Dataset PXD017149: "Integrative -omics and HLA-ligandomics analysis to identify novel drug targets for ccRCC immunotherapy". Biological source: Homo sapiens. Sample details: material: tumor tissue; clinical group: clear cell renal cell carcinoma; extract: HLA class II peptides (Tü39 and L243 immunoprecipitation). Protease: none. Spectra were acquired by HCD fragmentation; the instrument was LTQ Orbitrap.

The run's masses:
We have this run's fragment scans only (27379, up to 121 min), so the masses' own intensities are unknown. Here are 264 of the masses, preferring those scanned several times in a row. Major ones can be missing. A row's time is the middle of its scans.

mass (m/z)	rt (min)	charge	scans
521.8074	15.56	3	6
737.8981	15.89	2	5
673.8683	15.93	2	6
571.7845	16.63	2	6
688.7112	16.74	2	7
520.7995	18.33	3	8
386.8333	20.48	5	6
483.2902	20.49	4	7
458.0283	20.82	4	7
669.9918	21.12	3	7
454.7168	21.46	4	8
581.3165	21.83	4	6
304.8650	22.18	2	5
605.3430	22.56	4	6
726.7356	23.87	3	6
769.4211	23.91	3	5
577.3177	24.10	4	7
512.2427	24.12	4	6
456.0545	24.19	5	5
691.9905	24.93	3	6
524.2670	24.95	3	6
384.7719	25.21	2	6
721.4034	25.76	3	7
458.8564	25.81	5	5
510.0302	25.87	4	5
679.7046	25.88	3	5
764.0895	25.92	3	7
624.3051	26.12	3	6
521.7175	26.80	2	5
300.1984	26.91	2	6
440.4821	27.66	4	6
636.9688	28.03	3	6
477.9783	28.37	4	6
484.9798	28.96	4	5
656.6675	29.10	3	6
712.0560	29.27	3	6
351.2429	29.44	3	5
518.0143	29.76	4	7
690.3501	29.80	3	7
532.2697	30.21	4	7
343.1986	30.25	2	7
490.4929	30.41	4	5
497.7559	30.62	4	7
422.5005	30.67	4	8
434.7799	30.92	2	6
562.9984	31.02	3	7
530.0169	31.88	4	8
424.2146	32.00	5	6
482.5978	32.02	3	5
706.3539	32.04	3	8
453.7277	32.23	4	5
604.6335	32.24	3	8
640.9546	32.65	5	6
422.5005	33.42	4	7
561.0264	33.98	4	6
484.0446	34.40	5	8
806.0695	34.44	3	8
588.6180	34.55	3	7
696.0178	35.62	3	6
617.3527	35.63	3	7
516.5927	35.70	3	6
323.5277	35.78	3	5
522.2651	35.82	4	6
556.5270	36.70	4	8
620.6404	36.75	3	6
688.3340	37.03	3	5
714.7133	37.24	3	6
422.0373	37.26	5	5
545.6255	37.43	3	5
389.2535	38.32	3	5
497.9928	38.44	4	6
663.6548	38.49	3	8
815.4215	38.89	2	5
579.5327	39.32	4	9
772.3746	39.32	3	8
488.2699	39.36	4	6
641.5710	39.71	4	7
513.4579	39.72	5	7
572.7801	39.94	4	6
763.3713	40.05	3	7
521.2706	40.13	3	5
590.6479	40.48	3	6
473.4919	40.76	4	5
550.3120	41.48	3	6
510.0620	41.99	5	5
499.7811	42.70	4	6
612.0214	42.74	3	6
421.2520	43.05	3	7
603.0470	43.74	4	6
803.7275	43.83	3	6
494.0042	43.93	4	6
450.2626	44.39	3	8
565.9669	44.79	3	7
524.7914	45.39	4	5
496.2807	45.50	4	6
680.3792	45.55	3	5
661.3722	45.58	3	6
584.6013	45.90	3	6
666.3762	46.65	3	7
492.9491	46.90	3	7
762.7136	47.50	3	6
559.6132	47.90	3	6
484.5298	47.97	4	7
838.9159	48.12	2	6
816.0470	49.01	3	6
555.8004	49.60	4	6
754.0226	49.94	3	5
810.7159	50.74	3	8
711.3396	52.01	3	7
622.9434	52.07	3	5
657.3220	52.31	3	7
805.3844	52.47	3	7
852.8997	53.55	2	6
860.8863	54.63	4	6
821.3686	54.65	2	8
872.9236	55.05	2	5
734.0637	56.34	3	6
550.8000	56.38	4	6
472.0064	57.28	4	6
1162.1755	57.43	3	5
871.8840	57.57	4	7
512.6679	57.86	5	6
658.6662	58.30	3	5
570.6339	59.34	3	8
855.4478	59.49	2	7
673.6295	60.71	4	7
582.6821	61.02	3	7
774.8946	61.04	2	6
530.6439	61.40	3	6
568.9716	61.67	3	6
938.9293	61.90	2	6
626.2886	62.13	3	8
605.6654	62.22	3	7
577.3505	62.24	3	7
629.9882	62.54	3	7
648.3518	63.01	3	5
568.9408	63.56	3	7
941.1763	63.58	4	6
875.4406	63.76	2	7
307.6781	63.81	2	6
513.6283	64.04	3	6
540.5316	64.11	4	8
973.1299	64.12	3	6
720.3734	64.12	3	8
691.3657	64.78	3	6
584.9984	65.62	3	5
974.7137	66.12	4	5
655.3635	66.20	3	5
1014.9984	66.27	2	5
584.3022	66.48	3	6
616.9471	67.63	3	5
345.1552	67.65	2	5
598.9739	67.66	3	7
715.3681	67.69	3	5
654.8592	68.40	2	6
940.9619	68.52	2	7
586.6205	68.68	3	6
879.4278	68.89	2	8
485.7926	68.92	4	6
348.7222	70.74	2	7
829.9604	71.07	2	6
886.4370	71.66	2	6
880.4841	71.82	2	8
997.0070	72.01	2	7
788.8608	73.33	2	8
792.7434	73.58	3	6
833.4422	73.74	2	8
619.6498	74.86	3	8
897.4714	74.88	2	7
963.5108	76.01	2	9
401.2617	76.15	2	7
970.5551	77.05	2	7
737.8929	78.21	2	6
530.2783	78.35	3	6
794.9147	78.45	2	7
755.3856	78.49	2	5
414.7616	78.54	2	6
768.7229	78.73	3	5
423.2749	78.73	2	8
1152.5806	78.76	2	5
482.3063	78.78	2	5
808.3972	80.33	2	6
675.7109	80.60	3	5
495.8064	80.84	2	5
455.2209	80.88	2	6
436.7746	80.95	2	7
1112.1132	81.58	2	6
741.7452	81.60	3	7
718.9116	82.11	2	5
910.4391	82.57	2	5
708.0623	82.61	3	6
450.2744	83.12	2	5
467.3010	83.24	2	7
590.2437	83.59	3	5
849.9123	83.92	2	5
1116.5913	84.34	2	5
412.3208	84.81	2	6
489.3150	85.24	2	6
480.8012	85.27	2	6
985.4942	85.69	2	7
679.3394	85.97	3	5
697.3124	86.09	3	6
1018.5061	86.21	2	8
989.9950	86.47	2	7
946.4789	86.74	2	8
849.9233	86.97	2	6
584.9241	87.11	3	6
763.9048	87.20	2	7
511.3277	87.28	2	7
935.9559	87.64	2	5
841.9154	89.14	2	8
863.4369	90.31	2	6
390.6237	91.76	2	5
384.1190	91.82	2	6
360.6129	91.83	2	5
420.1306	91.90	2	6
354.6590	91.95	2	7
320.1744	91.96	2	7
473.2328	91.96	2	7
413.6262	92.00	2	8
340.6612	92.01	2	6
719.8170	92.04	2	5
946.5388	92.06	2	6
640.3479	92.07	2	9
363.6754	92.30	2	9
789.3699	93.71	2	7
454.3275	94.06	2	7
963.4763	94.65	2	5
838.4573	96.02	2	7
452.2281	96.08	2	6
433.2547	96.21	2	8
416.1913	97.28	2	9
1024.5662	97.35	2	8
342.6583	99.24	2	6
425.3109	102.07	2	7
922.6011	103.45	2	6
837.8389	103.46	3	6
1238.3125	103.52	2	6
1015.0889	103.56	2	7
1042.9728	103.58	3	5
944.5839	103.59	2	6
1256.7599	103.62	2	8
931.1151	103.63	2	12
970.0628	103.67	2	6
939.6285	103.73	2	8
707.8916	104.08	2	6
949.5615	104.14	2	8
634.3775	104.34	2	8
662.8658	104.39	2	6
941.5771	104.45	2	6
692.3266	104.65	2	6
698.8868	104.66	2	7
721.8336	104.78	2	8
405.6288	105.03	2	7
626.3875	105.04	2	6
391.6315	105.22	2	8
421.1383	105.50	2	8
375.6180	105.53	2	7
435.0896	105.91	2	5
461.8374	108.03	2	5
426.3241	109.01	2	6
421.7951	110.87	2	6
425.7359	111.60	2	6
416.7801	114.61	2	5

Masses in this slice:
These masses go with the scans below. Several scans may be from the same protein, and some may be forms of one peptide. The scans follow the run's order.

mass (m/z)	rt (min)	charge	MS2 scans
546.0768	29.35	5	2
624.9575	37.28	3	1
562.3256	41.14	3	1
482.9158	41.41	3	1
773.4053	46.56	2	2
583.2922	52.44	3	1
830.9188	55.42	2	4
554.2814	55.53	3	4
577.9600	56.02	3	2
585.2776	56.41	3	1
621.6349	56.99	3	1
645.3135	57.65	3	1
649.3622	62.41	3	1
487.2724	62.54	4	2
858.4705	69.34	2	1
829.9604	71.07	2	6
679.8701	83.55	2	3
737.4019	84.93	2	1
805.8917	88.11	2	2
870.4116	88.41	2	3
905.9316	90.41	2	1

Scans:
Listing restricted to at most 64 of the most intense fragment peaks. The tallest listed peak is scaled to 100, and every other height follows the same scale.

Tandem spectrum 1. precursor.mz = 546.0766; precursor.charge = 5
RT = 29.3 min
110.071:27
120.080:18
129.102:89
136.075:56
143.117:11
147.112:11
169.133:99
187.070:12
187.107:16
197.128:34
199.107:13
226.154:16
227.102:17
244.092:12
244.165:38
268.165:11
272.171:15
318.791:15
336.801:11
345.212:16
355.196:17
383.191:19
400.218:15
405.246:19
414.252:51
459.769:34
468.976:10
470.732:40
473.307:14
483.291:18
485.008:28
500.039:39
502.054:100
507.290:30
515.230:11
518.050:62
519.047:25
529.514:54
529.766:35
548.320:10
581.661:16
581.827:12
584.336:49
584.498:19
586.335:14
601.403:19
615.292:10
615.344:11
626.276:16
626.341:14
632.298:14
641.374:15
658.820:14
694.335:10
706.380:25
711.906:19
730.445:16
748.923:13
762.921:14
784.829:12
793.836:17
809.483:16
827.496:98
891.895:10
Putative peptide: PVADQDQCIRHYEGSTVPEKKTPK [99%]
Source protein: Haptoglobin (HP, P00738)
Ions assigned:
y1	147.112
y2	244.165
y3	345.212
y4	473.307
y5	601.403
y6	730.445
y7	827.496
y7++	414.252
y11++	586.335
b2	197.128
b3	268.165
b4	383.191
b6	626.276
b11++	632.298
y1-H2O	129.102
y2-H2O	226.154
y7-H2O	809.483
y7-H2O++	405.246
b16-H2O++	891.895
a2	169.133
a4	355.196
PEKK internal	483.291
PEKKT internal	584.336
Imm-H	110.071
Imm-Y	136.075

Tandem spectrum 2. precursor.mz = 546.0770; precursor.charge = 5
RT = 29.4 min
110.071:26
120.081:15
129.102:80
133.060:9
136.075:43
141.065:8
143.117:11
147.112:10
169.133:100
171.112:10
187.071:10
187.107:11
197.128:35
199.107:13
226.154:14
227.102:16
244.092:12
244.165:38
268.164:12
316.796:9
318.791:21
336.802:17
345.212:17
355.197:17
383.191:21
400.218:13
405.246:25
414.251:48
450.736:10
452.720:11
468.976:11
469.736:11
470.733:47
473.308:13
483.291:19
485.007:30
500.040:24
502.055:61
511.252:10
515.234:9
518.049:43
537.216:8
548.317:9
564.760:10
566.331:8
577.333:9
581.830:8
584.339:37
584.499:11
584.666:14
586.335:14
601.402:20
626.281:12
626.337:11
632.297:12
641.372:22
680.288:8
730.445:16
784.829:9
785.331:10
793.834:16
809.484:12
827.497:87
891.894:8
The same precursor as scan 1 and at about the same time. Shared peaks include scan 1's y2, y3, y4, y5, y6, y7, y7++ and y11++.
Putative peptide: PVADQDQCIRHYEGSTVPEKKTPK [99%]
Source protein: Haptoglobin (HP, P00738)
Ions assigned:
y1	147.112
y2	244.165
y3	345.212
y4	473.308
y5	601.402
y6	730.445
y7	827.497
y7++	414.251
y11++	586.335
b2	197.128
b3	268.164
b4	383.191
b5	511.252
b6	626.281
b11++	632.297
y1-H2O	129.102
y2-H2O	226.154
y7-H2O	809.484
y7-H2O++	405.246
y11-H2O++	577.333
b16-H2O++	891.894
a2	169.133
a4	355.197
VA-CO internal	143.117
VA internal	171.112
AD internal	187.071
TP internal	199.107
PE internal	227.102
DQ internal	244.092
PEKK internal	483.291
PEKKT internal	584.339
Imm-H	110.071
Imm-Y	136.075

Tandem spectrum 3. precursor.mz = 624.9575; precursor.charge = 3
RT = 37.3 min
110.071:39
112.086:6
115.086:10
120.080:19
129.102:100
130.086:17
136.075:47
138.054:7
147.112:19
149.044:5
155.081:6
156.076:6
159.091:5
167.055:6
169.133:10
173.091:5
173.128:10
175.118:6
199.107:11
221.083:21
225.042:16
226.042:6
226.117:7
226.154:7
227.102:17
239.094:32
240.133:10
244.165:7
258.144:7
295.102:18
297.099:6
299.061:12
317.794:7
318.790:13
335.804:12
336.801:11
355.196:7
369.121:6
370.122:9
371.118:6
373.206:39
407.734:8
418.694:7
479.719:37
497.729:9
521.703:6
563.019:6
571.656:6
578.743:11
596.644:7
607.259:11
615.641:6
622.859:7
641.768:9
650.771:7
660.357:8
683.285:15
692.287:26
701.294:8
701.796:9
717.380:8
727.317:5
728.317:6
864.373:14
Putative peptide: [Gln->pyro-Glu]-QDQCIRHYEGSTVPEK [99%]
Source protein: Haptoglobin (HP, P00738)
Ions assigned:
y1	147.112
y3	373.206
y6	660.357
y7	717.380
b6	727.317
b7	864.373
b9++	578.743
b10++	607.259
b11++	650.771
b12++	701.294
y1-H2O	129.102
y1-NH3	130.086
y2-H2O	258.144
y3-H2O	355.196
b11-H2O++	641.768
b12-H2O++	692.287
Imm-H	110.071
Imm-R-NH3	112.086
Imm-Y	136.075
b12++ M+1	701.796

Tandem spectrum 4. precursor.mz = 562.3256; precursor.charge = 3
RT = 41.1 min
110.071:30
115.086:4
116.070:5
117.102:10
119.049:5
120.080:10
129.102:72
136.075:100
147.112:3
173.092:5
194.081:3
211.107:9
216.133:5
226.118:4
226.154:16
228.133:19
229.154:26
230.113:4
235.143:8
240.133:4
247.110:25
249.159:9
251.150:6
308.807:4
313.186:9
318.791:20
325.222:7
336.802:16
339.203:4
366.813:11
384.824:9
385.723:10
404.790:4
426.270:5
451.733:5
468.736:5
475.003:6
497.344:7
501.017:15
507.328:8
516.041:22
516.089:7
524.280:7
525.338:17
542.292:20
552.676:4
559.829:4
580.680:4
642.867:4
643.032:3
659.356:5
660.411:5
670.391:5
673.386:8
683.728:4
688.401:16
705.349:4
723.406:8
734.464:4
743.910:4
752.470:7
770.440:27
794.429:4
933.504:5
Putative peptide: VQPKVTVYPSKTQPL [90%]
Source protein: HLA class II histocompatibility antigen, DRB1 beta chain (HLA-DRB1, P01911) (or a close relative)
Ions assigned:
y2	229.154
y6	673.386
y7	770.440
y7++	385.723
y8	933.504
b2	228.133
b7	752.470
y3-H2O	339.203
b2-NH3	211.107
PSK internal	313.186
PKV internal	325.222
PKVT internal	426.270
PKVTV internal	525.338
PSKTQ internal	542.292
PKVTVY internal	688.401
Imm-Y	136.075

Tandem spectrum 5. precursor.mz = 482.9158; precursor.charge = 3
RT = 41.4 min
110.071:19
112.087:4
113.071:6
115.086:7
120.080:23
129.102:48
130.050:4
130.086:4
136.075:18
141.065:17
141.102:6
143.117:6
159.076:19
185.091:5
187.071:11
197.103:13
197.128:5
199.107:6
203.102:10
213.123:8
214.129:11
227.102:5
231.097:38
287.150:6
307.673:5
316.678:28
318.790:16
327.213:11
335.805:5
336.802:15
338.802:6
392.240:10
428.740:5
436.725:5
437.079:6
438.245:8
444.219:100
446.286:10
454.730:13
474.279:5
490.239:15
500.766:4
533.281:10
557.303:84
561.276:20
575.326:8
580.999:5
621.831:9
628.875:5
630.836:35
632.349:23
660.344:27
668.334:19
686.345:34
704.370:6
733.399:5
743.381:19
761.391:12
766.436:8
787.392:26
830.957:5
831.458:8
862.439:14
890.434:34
Putative peptide: GEFRAVTELGRPD [99%]
Source protein: HLA class II histocompatibility antigen, DRB1 beta chain (HLA-DRB1, P01911)
Ions assigned:
y2	231.097
y4	444.219
y5	557.303
y6	686.345
y7	787.392
y11++	630.836
b2	187.071
b4	490.239
b5	561.276
b6	660.344
b7	761.391
b8	890.434
y6-H2O	668.334
y11-H2O++	621.831
b7-H2O	743.381
a2	159.076
a5	533.281
a6	632.349
a7	733.399
a8	862.439
GR internal	214.129
RAV internal	327.213
FRAV internal	474.279
Imm-R-NH3	112.087
Imm-F	120.080

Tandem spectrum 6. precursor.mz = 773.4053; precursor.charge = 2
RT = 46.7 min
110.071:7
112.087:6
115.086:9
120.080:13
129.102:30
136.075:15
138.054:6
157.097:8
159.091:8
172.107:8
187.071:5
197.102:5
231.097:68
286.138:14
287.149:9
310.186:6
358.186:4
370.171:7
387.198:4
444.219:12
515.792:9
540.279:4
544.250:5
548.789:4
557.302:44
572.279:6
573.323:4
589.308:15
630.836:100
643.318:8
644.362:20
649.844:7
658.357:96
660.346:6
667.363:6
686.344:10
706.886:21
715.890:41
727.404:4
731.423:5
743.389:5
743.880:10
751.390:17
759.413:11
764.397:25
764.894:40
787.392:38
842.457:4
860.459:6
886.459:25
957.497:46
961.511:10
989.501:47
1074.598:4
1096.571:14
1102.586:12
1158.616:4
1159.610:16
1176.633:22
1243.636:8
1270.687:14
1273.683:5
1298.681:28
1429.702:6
Relative to scan 5, this peptide measures about 99.07 Da heavier. Shared peaks include that scan's y2, y4, y5, y6, y7 and y11++. Shifted by that mass: scan 5's b2 to 286.138 (b3 here), b4 to 589.308 (b5 here), b5 to 660.346 (b6 here), b6 to 759.413 (b7 here), b7 to 860.459 (b8 here).
Putative peptide: VGEFRAVTELGRPD [99%]
Source protein: HLA class II histocompatibility antigen, DRB1 beta chain (HLA-DRB1, P01911)
Ions assigned:
y2	231.097
y3	387.198
y4	444.219
y5	557.302
y6	686.344
y7	787.392
y8	886.459
y9	957.497
y11++	630.836
b2	157.097
b3	286.138
b5	589.308
b6	660.346
b7	759.413
b8	860.459
b9	989.501
b10	1102.586
b11	1159.610
b12++	658.357
b13++	706.886
y3-NH3	370.171
y5-NH3	540.279
y10-NH3	1096.571
y10-NH3++	548.789
y11-NH3	1243.636
y13-NH3	1429.702
b5-NH3	572.279
b6-NH3	643.318
b8-H2O	842.457
b12-NH3	1298.681
b12-NH3++	649.844
a2	129.102
a9	961.511
a10	1074.598
precursor-H2O++	764.397
precursor-NH3++	764.894
GE internal	187.071
Imm-R-NH3	112.087
Imm-F	120.080

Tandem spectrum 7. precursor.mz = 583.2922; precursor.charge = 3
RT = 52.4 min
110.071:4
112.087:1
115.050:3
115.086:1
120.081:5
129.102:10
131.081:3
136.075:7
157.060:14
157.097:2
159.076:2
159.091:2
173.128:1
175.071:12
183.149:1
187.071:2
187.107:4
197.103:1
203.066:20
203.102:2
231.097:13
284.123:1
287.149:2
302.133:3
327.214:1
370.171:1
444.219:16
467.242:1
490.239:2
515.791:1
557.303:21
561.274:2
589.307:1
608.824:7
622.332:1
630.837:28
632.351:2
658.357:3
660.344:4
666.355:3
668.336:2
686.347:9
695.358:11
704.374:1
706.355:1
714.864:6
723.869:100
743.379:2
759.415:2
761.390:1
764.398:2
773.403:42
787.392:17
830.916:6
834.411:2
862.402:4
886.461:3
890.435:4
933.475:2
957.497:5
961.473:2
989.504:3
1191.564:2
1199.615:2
Against scan 6, this peptide measures about 202.06 Da heavier. Recurring here: that scan's y2, y4, y5, y6, y7, y8, y9 and y11++. Shifted by that mass: scan 6's b6 to 862.402 (b8 here), b7 to 961.473 (b9 here), b9 to 1191.564 (b11 here).
Putative peptide: SDVGEFRAVTELGRPD [99%]
Source protein: HLA class II histocompatibility antigen, DRB1 beta chain (HLA-DRB1, P01911)
Ions assigned:
y2	231.097
y4	444.219
y5	557.303
y6	686.347
y7	787.392
y8	886.461
y9	957.497
y11++	630.837
y12++	695.358
y13++	723.869
y14++	773.403
y15++	830.916
b2	203.066
b3	302.133
b8	862.402
b9	961.473
b11	1191.564
y3-NH3	370.171
y6-H2O	668.336
y13-H2O++	714.864
y14-H2O++	764.398
b3-H2O	284.123
a2	175.071
a8	834.411
a9	933.475
VG-CO internal	129.102
VG internal	157.097
GE-CO internal	159.076
GE internal	187.071
RAV internal	327.214
GEFR internal	490.239
Imm-R-NH3	112.087
Imm-F	120.081

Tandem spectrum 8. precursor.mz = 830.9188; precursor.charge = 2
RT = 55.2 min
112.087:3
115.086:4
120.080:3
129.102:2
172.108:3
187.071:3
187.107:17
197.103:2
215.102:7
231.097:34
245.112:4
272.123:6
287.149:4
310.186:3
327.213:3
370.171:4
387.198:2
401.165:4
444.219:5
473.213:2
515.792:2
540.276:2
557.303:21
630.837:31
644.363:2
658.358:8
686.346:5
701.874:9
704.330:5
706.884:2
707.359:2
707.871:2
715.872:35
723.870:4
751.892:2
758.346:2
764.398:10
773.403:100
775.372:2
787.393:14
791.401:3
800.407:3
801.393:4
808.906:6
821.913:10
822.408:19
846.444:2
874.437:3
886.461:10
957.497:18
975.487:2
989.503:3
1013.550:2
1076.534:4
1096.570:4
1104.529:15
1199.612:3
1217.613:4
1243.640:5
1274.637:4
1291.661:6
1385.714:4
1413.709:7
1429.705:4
Against scan 7, this peptide measures about 87.03 Da lighter. Recurring here: scan 7's y5, y6, y7, y8, y9, y11++, y13++ and y14++. Shifted by that mass: scan 7's b3 to 215.102 (b2 here), b8 to 775.372 (b7 here), b9 to 874.437 (b8 here), b11 to 1104.529 (b10 here).
Putative peptide: DVGEFRAVTELGRPD [99%]
Source protein: HLA class II histocompatibility antigen, DRB1 beta chain (HLA-DRB1, P01911)
Ions assigned:
y2	231.097
y3	387.198
y4	444.219
y5	557.303
y6	686.346
y7	787.393
y8	886.461
y9	957.497
y11++	630.837
y13++	723.870
y14++	773.403
b2	215.102
b3	272.123
b4	401.165
b6	704.330
b7	775.372
b8	874.437
b9	975.487
b10	1104.529
b11	1217.613
b12	1274.637
b13++	715.872
b14++	764.398
y3-NH3	370.171
y5-NH3	540.276
y10-NH3	1096.570
y11-NH3	1243.640
y13-NH3	1429.705
b7-NH3	758.346
b11-H2O	1199.612
b13-NH3	1413.709
b13-NH3++	707.359
a2	187.107
a8	846.444
a10	1076.534
precursor-H2O++	821.913
precursor-NH3++	822.408
GE internal	187.071
RAV internal	327.213
Imm-R-NH3	112.087
Imm-F	120.080

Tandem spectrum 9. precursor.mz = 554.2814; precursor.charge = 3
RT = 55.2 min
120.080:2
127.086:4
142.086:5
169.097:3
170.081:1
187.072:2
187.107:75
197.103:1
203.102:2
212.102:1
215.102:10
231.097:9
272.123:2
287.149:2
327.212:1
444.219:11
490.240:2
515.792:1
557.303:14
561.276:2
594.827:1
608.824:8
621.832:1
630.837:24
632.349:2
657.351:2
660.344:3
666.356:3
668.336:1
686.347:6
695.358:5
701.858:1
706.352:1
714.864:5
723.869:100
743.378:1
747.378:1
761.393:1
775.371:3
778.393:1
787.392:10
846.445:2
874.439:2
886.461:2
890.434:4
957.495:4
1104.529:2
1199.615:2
The same neutral mass as scan 8, at another charge and at about the same time. Shared peaks include scan 8's y4, y5, y6, y7, y8, y9, y11++ and y13++.
Putative peptide: DVGEFRAVTELGRPD [99%]
Source protein: HLA class II histocompatibility antigen, DRB1 beta chain (HLA-DRB1, P01911)
Ions assigned:
y2	231.097
y4	444.219
y5	557.303
y6	686.347
y7	787.392
y8	886.461
y9	957.495
y11++	630.837
y12++	695.358
y13++	723.869
b2	215.102
b3	272.123
b7	775.371
b8	874.439
b10	1104.529
y6-H2O	668.336
y11-H2O++	621.832
y13-H2O++	714.864
a2	187.107
a7	747.378
a8	846.445
GE internal	187.072
RAV internal	327.212
GEFR internal	490.240
Imm-F	120.080

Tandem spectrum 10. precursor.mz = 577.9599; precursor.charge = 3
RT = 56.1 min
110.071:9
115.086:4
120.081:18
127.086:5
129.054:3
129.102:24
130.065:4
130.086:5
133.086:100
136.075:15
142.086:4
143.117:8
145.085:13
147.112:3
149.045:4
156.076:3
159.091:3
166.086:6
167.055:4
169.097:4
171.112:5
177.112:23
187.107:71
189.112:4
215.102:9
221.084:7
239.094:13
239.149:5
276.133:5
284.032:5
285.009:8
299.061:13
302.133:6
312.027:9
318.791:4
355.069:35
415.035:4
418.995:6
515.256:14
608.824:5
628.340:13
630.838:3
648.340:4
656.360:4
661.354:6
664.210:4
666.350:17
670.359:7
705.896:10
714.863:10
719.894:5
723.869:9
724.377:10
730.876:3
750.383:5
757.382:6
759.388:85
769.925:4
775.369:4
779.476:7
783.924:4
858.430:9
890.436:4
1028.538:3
Against scan 8, this peptide measures about 71.03 Da heavier. Shared peaks include that scan's b2 and b7. Shifted by that mass: that scan's y2 to 302.133 (y3 here), y4 to 515.256 (y5 here), y5 to 628.340 (y6 here), y6 to 757.382 (y7 here), y7 to 858.430 (y8 here).
Putative peptide: DVGEFRAVTELGRPDA [98%]
Source protein: HLA class II histocompatibility antigen, DRB1 beta chain (HLA-DRB1, P01911)
Ions assigned:
y3	302.133
y5	515.256
y6	628.340
y7	757.382
y8	858.430
y10	1028.538
y12++	666.350
y13++	730.876
y14++	759.388
b2	215.102
b7	775.369
y14-H2O++	750.383
a2	187.107
Imm-F	120.081

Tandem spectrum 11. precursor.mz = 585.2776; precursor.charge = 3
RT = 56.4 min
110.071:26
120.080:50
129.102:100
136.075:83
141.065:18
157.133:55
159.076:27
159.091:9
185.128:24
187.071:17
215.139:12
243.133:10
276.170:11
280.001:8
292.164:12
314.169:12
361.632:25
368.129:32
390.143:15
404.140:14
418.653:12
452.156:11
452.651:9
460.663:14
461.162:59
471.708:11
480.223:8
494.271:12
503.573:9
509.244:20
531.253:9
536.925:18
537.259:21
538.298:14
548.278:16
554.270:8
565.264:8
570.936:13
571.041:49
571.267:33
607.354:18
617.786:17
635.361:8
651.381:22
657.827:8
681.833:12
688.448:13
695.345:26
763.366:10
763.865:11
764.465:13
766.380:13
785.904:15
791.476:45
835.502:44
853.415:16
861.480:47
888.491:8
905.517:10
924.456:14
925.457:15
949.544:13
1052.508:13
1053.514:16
Putative peptide: not identified
Some peaks fit a peptide that may have been co-isolated: ALEIFKQASAFSRASQ (3+, m/z 585.31): b2 185.128, b3 314.169, y5 548.278, y6 695.345, y7 766.380, y8 853.415, y9 924.456, y10 1052.508

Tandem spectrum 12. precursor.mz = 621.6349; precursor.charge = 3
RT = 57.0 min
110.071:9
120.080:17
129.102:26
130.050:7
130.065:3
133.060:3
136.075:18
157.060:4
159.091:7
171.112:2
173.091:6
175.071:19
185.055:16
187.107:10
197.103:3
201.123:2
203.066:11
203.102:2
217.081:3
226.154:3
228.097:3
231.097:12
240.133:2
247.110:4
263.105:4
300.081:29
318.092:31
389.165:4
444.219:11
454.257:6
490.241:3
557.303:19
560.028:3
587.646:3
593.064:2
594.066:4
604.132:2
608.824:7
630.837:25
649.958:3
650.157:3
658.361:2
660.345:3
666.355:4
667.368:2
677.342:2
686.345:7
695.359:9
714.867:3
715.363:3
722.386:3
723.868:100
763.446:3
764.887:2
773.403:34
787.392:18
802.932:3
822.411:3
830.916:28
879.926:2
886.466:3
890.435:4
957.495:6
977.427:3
Compared with scan 7, this peptide measures about 115.03 Da heavier. The peaks in common include that scan's y7, y8, y9, y11++, y12++, y13++, y14++ and y15++. Moved by the same mass: scan 7's b2 to 318.092 (b3 here), b8 to 977.427 (b9 here).
Putative peptide: DSDVGEFRAVTELGRPD [99%]
Source protein: HLA class II histocompatibility antigen, DRB1 beta chain (HLA-DRB1, P01911)
Ions assigned:
y2	231.097
y4	444.219
y5	557.303
y6	686.345
y7	787.392
y8	886.466
y9	957.495
y11++	630.837
y12++	695.359
y13++	723.868
y14++	773.403
y15++	830.916
b2	203.066
b3	318.092
b9	977.427
y13-H2O++	714.867
y14-NH3++	764.887
b2-H2O	185.055
b3-H2O	300.081
a2	175.071
AV internal	171.112
VT internal	201.123
GEFR internal	490.241
Imm-F	120.080
y13-H2O++ M+1	715.363

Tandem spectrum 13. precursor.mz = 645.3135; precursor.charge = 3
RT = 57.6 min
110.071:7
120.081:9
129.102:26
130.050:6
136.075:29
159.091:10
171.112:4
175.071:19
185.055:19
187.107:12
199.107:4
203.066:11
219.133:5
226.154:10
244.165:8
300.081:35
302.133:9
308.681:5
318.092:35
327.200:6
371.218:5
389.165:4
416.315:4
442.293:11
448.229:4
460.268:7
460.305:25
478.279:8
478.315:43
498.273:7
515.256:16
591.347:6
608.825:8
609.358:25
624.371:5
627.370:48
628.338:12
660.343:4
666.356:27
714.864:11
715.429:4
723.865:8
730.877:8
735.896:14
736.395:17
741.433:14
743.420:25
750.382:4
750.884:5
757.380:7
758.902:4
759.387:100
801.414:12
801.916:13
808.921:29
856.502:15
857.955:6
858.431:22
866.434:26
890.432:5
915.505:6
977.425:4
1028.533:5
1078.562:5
Against scan 12, this peptide measures about 71.04 Da heavier. Recurring here: scan 12's b2, b3 and b9. Shifted by that mass: scan 12's y2 to 302.133 (y3 here), y4 to 515.256 (y5 here), y5 to 628.338 (y6 here), y6 to 757.380 (y7 here), y7 to 858.431 (y8 here).
Putative peptide: DSDVGEFRAVTELGRPDA [99%]
Source protein: HLA class II histocompatibility antigen, DRB1 beta chain (HLA-DRB1, P01911)
Ions assigned:
y3	302.133
y5	515.256
y6	628.338
y7	757.380
y8	858.431
y10	1028.533
y12++	666.356
y13++	730.877
y14++	759.387
y15++	808.921
y16++	866.434
b2	203.066
b3	318.092
b9	977.425
y14-H2O++	750.382
b2-H2O	185.055
b3-H2O	300.081
a2	175.071
AV internal	171.112
Imm-F	120.081
y14-H2O++ M+1	750.884

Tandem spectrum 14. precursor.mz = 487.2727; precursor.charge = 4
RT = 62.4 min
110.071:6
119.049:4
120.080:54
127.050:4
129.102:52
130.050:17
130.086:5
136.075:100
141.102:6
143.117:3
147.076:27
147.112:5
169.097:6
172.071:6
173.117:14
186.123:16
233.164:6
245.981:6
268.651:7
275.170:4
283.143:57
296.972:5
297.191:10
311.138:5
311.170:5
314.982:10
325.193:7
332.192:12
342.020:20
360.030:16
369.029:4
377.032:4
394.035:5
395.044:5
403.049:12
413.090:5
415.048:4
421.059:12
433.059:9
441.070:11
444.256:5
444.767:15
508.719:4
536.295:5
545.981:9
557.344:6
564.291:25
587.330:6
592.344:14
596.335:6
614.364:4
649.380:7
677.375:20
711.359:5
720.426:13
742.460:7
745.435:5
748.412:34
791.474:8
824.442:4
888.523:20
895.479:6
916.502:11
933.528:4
Putative peptide: YFPRYFIAPAKFLGKQ [99%]
Source protein: Laminin subunit gamma-1 (LAMC1, P11047)
Ions assigned:
y1	147.076
y2	275.170
y3	332.192
y5	592.344
y7	791.474
y8	888.523
y8++	444.767
y14+++	545.981
b2	311.138
b4	564.291
y1-NH3	130.050
a2	283.143
a4	536.295
AP-CO internal	141.102
AP internal	169.097
GK internal	186.123
PAK internal	297.191
PAKF internal	444.256
PAKFL internal	557.344
PAKFLG internal	614.364
PRYFI internal	677.375
PRYFIA internal	748.412
Imm-F	120.080
Imm-Y	136.075

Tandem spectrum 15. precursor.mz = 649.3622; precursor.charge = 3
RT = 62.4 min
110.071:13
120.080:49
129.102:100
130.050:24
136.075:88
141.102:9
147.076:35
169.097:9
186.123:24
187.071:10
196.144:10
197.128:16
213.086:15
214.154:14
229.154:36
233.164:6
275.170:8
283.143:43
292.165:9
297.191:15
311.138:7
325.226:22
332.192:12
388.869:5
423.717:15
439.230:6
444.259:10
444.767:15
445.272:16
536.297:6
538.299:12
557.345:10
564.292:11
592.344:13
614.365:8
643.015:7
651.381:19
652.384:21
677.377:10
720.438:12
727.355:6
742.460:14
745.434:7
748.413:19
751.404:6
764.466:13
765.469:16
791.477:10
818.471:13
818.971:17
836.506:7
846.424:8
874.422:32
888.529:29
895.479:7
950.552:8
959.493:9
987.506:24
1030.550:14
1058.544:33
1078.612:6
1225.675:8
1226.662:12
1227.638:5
Same neutral mass as scan 14, at another charge and at about the same time. The peaks in common include that scan's b4, y1, y2, y3, y5, y7, y8 and y8++.
Putative peptide: YFPRYFIAPAKFLGKQ [99%]
Source protein: Laminin subunit gamma-1 (LAMC1, P11047)
Ions assigned:
y1	147.076
y2	275.170
y3	332.192
y4	445.272
y5	592.344
y6	720.438
y7	791.477
y8	888.529
y8++	444.767
y14++	818.471
b2	311.138
b4	564.292
b5	727.355
b6	874.422
b7	987.506
b8	1058.544
b12++	751.404
y1-NH3	130.050
a2	283.143
a4	536.297
a6	846.424
a8	1030.550
AP-CO internal	141.102
AP internal	169.097
GK internal	186.123
PAK internal	297.191
PAKF internal	444.259
PAKFL internal	557.345
PAKFLG internal	614.365
PRYFI internal	677.377
PRYFIA internal	748.413
Imm-F	120.080
Imm-Y	136.075
y14++ M+1	818.971
Further peaks fit a co-eluting peptide: QLGEYKFQNALLVRYT (3+, m/z 648.35): y3 439.230, y4 538.299, y5 651.381, y6 764.466

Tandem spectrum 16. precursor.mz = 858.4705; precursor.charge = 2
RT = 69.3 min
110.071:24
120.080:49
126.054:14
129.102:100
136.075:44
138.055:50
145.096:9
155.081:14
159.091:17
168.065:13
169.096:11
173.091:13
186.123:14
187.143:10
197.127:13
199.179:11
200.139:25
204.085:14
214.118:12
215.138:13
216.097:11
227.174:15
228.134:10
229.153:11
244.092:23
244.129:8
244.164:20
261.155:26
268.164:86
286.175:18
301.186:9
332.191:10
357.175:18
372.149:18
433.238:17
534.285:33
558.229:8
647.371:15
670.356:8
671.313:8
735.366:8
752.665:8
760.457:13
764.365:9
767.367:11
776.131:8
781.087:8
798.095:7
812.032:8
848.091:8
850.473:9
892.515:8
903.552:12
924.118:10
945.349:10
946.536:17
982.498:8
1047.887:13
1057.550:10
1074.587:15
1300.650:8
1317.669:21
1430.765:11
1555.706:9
Putative peptide: ATLINEQWLLTTAKN [99%]
Source protein: Haptoglobin (HP, P00738) (or a close relative)
Ions assigned:
y2	261.155
y3	332.191
y4	433.238
y5	534.285
y6	647.371
y7	760.457
y8	946.536
y9	1074.587
y11	1317.669
y12	1430.765
b2	173.091
b3	286.175
y2-NH3	244.129
y11-NH3	1300.650
b2-H2O	155.081
b3-H2O	268.164
a2	145.096
TAK internal	301.186
INE internal	357.175
NEQ internal	372.149
NEQW internal	558.229
Imm-W	159.091

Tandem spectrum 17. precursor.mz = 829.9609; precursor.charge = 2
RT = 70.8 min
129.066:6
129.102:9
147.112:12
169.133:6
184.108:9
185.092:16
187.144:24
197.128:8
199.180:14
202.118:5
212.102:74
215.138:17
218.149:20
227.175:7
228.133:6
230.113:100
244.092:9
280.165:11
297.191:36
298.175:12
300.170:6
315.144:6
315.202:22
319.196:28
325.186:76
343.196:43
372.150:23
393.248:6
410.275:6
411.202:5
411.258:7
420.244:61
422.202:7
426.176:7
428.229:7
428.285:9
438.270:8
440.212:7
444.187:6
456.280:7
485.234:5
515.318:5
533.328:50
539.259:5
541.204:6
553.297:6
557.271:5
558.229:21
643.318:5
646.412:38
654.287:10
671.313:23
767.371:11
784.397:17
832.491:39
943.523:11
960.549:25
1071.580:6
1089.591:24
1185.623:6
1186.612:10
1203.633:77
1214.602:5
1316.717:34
Putative peptide: GATLINEQWLLTTAK [99%]
Source protein: Haptoglobin (HP, P00738) (or a close relative)
Ions assigned:
y1	147.112
y2	218.149
y3	319.196
y4	420.244
y5	533.328
y6	646.412
y7	832.491
y8	960.549
y9	1089.591
y10	1203.633
y11	1316.717
b2	129.066
b3	230.113
b4	343.196
b5	456.280
y1-H2O	129.102
y5-H2O	515.318
y8-NH3	943.523
y9-H2O	1071.580
y10-H2O	1185.623
y10-NH3	1186.612
b3-H2O	212.102
b4-H2O	325.186
b5-H2O	438.270
b6-NH3	553.297
a3	202.118
a4	315.202
a5	428.285
TL-CO internal	187.144
TL-H2O internal	197.128
LI-CO internal	199.180
TL internal	215.138
LI internal	227.175
IN internal	228.133
NE internal	244.092
WL internal	300.170
QW internal	315.144
NEQ internal	372.150
EQW-H2O internal	426.176
QWL internal	428.229
EQW internal	444.187
INEQ internal	485.234
EQWL internal	557.271
NEQW internal	558.229

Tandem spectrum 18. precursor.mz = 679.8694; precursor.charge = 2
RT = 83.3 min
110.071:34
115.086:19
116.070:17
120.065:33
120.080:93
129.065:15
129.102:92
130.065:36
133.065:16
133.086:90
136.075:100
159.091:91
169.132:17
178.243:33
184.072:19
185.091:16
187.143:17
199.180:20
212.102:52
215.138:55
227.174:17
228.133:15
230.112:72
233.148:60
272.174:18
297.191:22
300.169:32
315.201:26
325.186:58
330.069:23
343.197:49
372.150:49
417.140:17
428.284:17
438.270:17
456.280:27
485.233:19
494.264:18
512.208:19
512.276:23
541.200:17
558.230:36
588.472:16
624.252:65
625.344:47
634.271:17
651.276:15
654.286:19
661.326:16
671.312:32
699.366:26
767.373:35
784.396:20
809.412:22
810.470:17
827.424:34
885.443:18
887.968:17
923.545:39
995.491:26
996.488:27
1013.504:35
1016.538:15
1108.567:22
Relative to scan 17, the neutral mass is about 300.18 Da lighter. Shared peaks include scan 17's b2, b3, b4 and b5. Shifted by that mass: that scan's y4 to 120.065 (y1 here), y5 to 233.148 (y2 here), y11 to 1016.538 (y8 here).
Putative peptide: GATLINEQWLLT [99%]
Source protein: Haptoglobin (HP, P00738) (or a close relative)
Ions assigned:
y1	120.065
y2	233.148
y8	1016.538
b2	129.065
b3	230.112
b4	343.197
b5	456.280
b7	699.366
b8	827.424
b9	1013.504
y2-H2O	215.138
y7-H2O	885.443
b3-H2O	212.102
b4-H2O	325.186
b5-H2O	438.270
b8-H2O	809.412
b9-H2O	995.491
b10-H2O	1108.567
a4	315.201
a5	428.284
NEQ internal	372.150
INEQ internal	485.233
NEQW internal	558.230
Imm-W	159.091
b9-H2O M+1	996.488

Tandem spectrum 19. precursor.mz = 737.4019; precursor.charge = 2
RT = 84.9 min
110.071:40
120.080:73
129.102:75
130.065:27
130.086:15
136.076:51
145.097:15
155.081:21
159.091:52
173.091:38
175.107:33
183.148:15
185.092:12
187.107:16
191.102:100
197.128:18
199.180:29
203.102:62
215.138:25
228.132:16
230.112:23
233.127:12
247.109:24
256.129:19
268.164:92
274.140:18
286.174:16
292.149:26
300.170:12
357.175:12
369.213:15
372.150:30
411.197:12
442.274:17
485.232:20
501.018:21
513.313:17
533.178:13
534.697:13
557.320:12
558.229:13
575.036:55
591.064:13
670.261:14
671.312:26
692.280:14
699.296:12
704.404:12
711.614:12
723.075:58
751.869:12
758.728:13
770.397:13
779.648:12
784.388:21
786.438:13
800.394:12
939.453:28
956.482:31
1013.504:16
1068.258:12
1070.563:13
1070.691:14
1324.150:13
Relative to scan 16, this peptide measures about 242.14 Da lighter. Shared peaks include that scan's b2 and b3. Moved by the same mass: scan 16's y4 to 191.102 (y2 here), y5 to 292.149 (y3 here), y8 to 704.404 (y6 here).
Putative peptide: ATLINEQWLLTTA [99%]
Source protein: Haptoglobin (HP, P00738) (or a close relative)
Ions assigned:
y2	191.102
y3	292.149
y6	704.404
b2	173.091
b3	286.174
b7	770.397
b8	956.482
y3-H2O	274.140
b2-H2O	155.081
b3-H2O	268.164
b8-NH3	939.453
a2	145.097
INE internal	357.175
NEQ internal	372.150
INEQ internal	485.232
NEQW internal	558.229
Imm-W	159.091

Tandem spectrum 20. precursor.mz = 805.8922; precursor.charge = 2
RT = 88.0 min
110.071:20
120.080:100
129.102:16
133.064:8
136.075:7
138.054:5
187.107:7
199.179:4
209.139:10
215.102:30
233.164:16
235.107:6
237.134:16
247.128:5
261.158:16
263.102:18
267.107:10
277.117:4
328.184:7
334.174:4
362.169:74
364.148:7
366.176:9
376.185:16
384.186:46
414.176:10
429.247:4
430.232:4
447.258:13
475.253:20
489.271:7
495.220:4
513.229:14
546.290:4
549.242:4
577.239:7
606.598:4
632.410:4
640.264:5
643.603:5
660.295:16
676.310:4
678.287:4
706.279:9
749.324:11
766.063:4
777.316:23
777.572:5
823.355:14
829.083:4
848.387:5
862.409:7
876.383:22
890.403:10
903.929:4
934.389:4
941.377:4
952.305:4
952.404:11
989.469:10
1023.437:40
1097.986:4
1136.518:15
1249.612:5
Putative peptide: VDFLIAEYFEHVE [99%]
Source protein: Betaine--homocysteine S-methyltransferase 1 (BHMT, Q93088) (or a close relative)
Ions assigned:
y2	247.128
y3	384.186
y4	513.229
y5	660.295
y6	823.355
y7	952.404
y8	1023.437
y9	1136.518
y10	1249.612
b2	215.102
b3	362.169
b4	475.253
y3-H2O	366.176
y4-H2O	495.220
y7-H2O	934.389
a2	187.107
a3	334.174
a4	447.258
HV-CO internal	209.139
FL-CO internal	233.164
DF-CO internal	235.107
HV internal	237.134
FL internal	261.158
DF internal	263.102
EH internal	267.107
FE internal	277.117
AEY internal	364.148
DFL internal	376.185
FEH internal	414.176
DFLI internal	489.271
YFEH internal	577.239
Imm-H	110.071
Imm-F	120.080
Imm-Y	136.075

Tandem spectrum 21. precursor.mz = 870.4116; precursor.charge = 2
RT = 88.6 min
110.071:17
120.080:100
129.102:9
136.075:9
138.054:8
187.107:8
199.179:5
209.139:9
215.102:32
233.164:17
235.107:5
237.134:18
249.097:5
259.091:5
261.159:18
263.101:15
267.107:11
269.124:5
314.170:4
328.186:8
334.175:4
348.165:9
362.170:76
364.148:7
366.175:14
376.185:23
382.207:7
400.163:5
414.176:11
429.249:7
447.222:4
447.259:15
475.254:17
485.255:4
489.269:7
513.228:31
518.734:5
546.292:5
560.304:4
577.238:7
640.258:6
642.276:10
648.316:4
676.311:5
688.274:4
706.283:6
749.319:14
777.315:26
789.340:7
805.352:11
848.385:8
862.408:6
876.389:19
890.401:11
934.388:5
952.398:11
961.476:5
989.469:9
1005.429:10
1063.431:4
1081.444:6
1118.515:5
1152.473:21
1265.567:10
Relative to scan 20, the neutral mass is about 129.04 Da heavier. Shared peaks include that scan's b2, b3 and b4. Moved by the same mass: that scan's y3 to 513.228 (y4 here), y4 to 642.276 (y5 here), y5 to 789.340 (y6 here), y6 to 952.398 (y7 here), y7 to 1081.444 (y8 here).
Putative peptide: VDFLIAEYFEHVEE [99%]
Source protein: Betaine--homocysteine S-methyltransferase 1 (BHMT, Q93088) (or a close relative)
Ions assigned:
y4	513.228
y5	642.276
y6	789.340
y7	952.398
y8	1081.444
y9	1152.473
y10	1265.567
b2	215.102
b3	362.170
b4	475.254
y2-H2O	259.091
y7-H2O	934.388
y8-H2O	1063.431
a2	187.107
a3	334.175
a4	447.259
HV-CO internal	209.139
FL-CO internal	233.164
DF-CO internal	235.107
HV internal	237.134
EH-H2O internal	249.097
FL internal	261.159
DF internal	263.101
EH internal	267.107
IAE internal	314.170
EHV-H2O internal	348.165
AEY internal	364.148
EHV internal	366.175
DFL internal	376.185
FEH internal	414.176
DFLI internal	489.269
YFEH internal	577.238
Imm-H	110.071
Imm-F	120.080
Imm-Y	136.075

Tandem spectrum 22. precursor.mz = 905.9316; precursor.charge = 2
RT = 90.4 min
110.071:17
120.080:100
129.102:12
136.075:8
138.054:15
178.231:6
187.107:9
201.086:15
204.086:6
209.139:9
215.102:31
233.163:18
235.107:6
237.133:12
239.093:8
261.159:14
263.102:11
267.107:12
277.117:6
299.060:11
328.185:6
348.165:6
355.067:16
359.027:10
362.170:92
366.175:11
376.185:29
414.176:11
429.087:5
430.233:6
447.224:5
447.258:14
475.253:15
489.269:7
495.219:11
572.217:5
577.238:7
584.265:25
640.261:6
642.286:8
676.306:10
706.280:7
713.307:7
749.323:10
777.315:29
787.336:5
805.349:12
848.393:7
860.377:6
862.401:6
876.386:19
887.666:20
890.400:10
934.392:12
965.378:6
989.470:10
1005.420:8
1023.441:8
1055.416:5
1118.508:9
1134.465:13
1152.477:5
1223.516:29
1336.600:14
Compared with scan 21, this peptide measures about 71.04 Da heavier. Shared peaks include scan 21's b2, b3 and b4. Shifted by that mass: that scan's y4 to 584.265 (y5 here), y5 to 713.307 (y6 here), y6 to 860.377 (y7 here), y7 to 1023.441 (y8 here), y8 to 1152.477 (y9 here).
Putative peptide: VDFLIAEYFEHVEEA [99%]
Source protein: Betaine--homocysteine S-methyltransferase 1 (BHMT, Q93088) (or a close relative)
Ions assigned:
y5	584.265
y6	713.307
y7	860.377
y8	1023.441
y9	1152.477
y10	1223.516
y11	1336.600
b2	215.102
b3	362.170
b4	475.253
y2-H2O	201.086
y8-H2O	1005.420
y9-H2O	1134.465
a2	187.107
a4	447.258
HV-CO internal	209.139
FL-CO internal	233.163
DF-CO internal	235.107
HV internal	237.133
FL internal	261.159
DF internal	263.102
EH internal	267.107
FE internal	277.117
EHV-H2O internal	348.165
EHV internal	366.175
DFL internal	376.185
FEH internal	414.176
DFLI internal	489.269
EHVE internal	495.219
YFEH internal	577.238
Imm-H	110.071
Imm-F	120.080
Imm-Y	136.075

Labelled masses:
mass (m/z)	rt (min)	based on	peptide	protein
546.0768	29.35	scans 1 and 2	PVADQDQCIRHYEGSTVPEKKTPK	HP
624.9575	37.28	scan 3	[Gln->pyro-Glu]-QDQCIRHYEGSTVPEK	HP
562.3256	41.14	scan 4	VQPKVTVYPSKTQPL	HLA-DRB1 (or a close relative)
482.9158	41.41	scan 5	GEFRAVTELGRPD	HLA-DRB1
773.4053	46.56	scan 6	VGEFRAVTELGRPD	HLA-DRB1
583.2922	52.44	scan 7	SDVGEFRAVTELGRPD	HLA-DRB1
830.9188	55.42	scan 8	DVGEFRAVTELGRPD	HLA-DRB1
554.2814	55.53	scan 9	DVGEFRAVTELGRPD	HLA-DRB1
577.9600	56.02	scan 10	DVGEFRAVTELGRPDA	HLA-DRB1
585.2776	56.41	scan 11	unknown	-
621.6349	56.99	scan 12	DSDVGEFRAVTELGRPD	HLA-DRB1
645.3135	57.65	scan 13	DSDVGEFRAVTELGRPDA	HLA-DRB1
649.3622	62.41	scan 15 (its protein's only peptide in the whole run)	YFPRYFIAPAKFLGKQ	LAMC1 (rests on one peptide)
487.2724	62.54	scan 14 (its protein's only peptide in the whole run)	YFPRYFIAPAKFLGKQ	LAMC1 (rests on one peptide)
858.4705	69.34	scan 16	ATLINEQWLLTTAKN	HP (or a close relative)
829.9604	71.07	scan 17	GATLINEQWLLTTAK	HP (or a close relative)
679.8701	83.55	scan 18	GATLINEQWLLT	HP (or a close relative)
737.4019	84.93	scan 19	ATLINEQWLLTTA	HP (or a close relative)
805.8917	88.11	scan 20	VDFLIAEYFEHVE	BHMT (or a close relative)
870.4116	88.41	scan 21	VDFLIAEYFEHVEE	BHMT (or a close relative)
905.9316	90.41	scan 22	VDFLIAEYFEHVEEA	BHMT (or a close relative)

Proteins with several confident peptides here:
- Scans 1, 2, 3, 16, 17, 18 and 19: 6 peptides of Haptoglobin (HP, P00738). These scans cover residues 188-203 and 302-325 of its 406 residues. 4 of the peptides could also come from a close relative.
- Scans 4, 5, 6, 7, 8, 9, 10, 12 and 13: 8 peptides of HLA class II histocompatibility antigen, DRB1 beta chain (HLA-DRB1, P01911). These scans cover residues 70-87 and 124-138 of its 266 residues. 1 of the peptides could also come from a close relative.
- Scans 20, 21 and 22: 3 peptides of Betaine--homocysteine S-methyltransferase 1 (BHMT, Q93088). These scans cover residues 153-167 of its 406 residues. Each could also come from a close relative.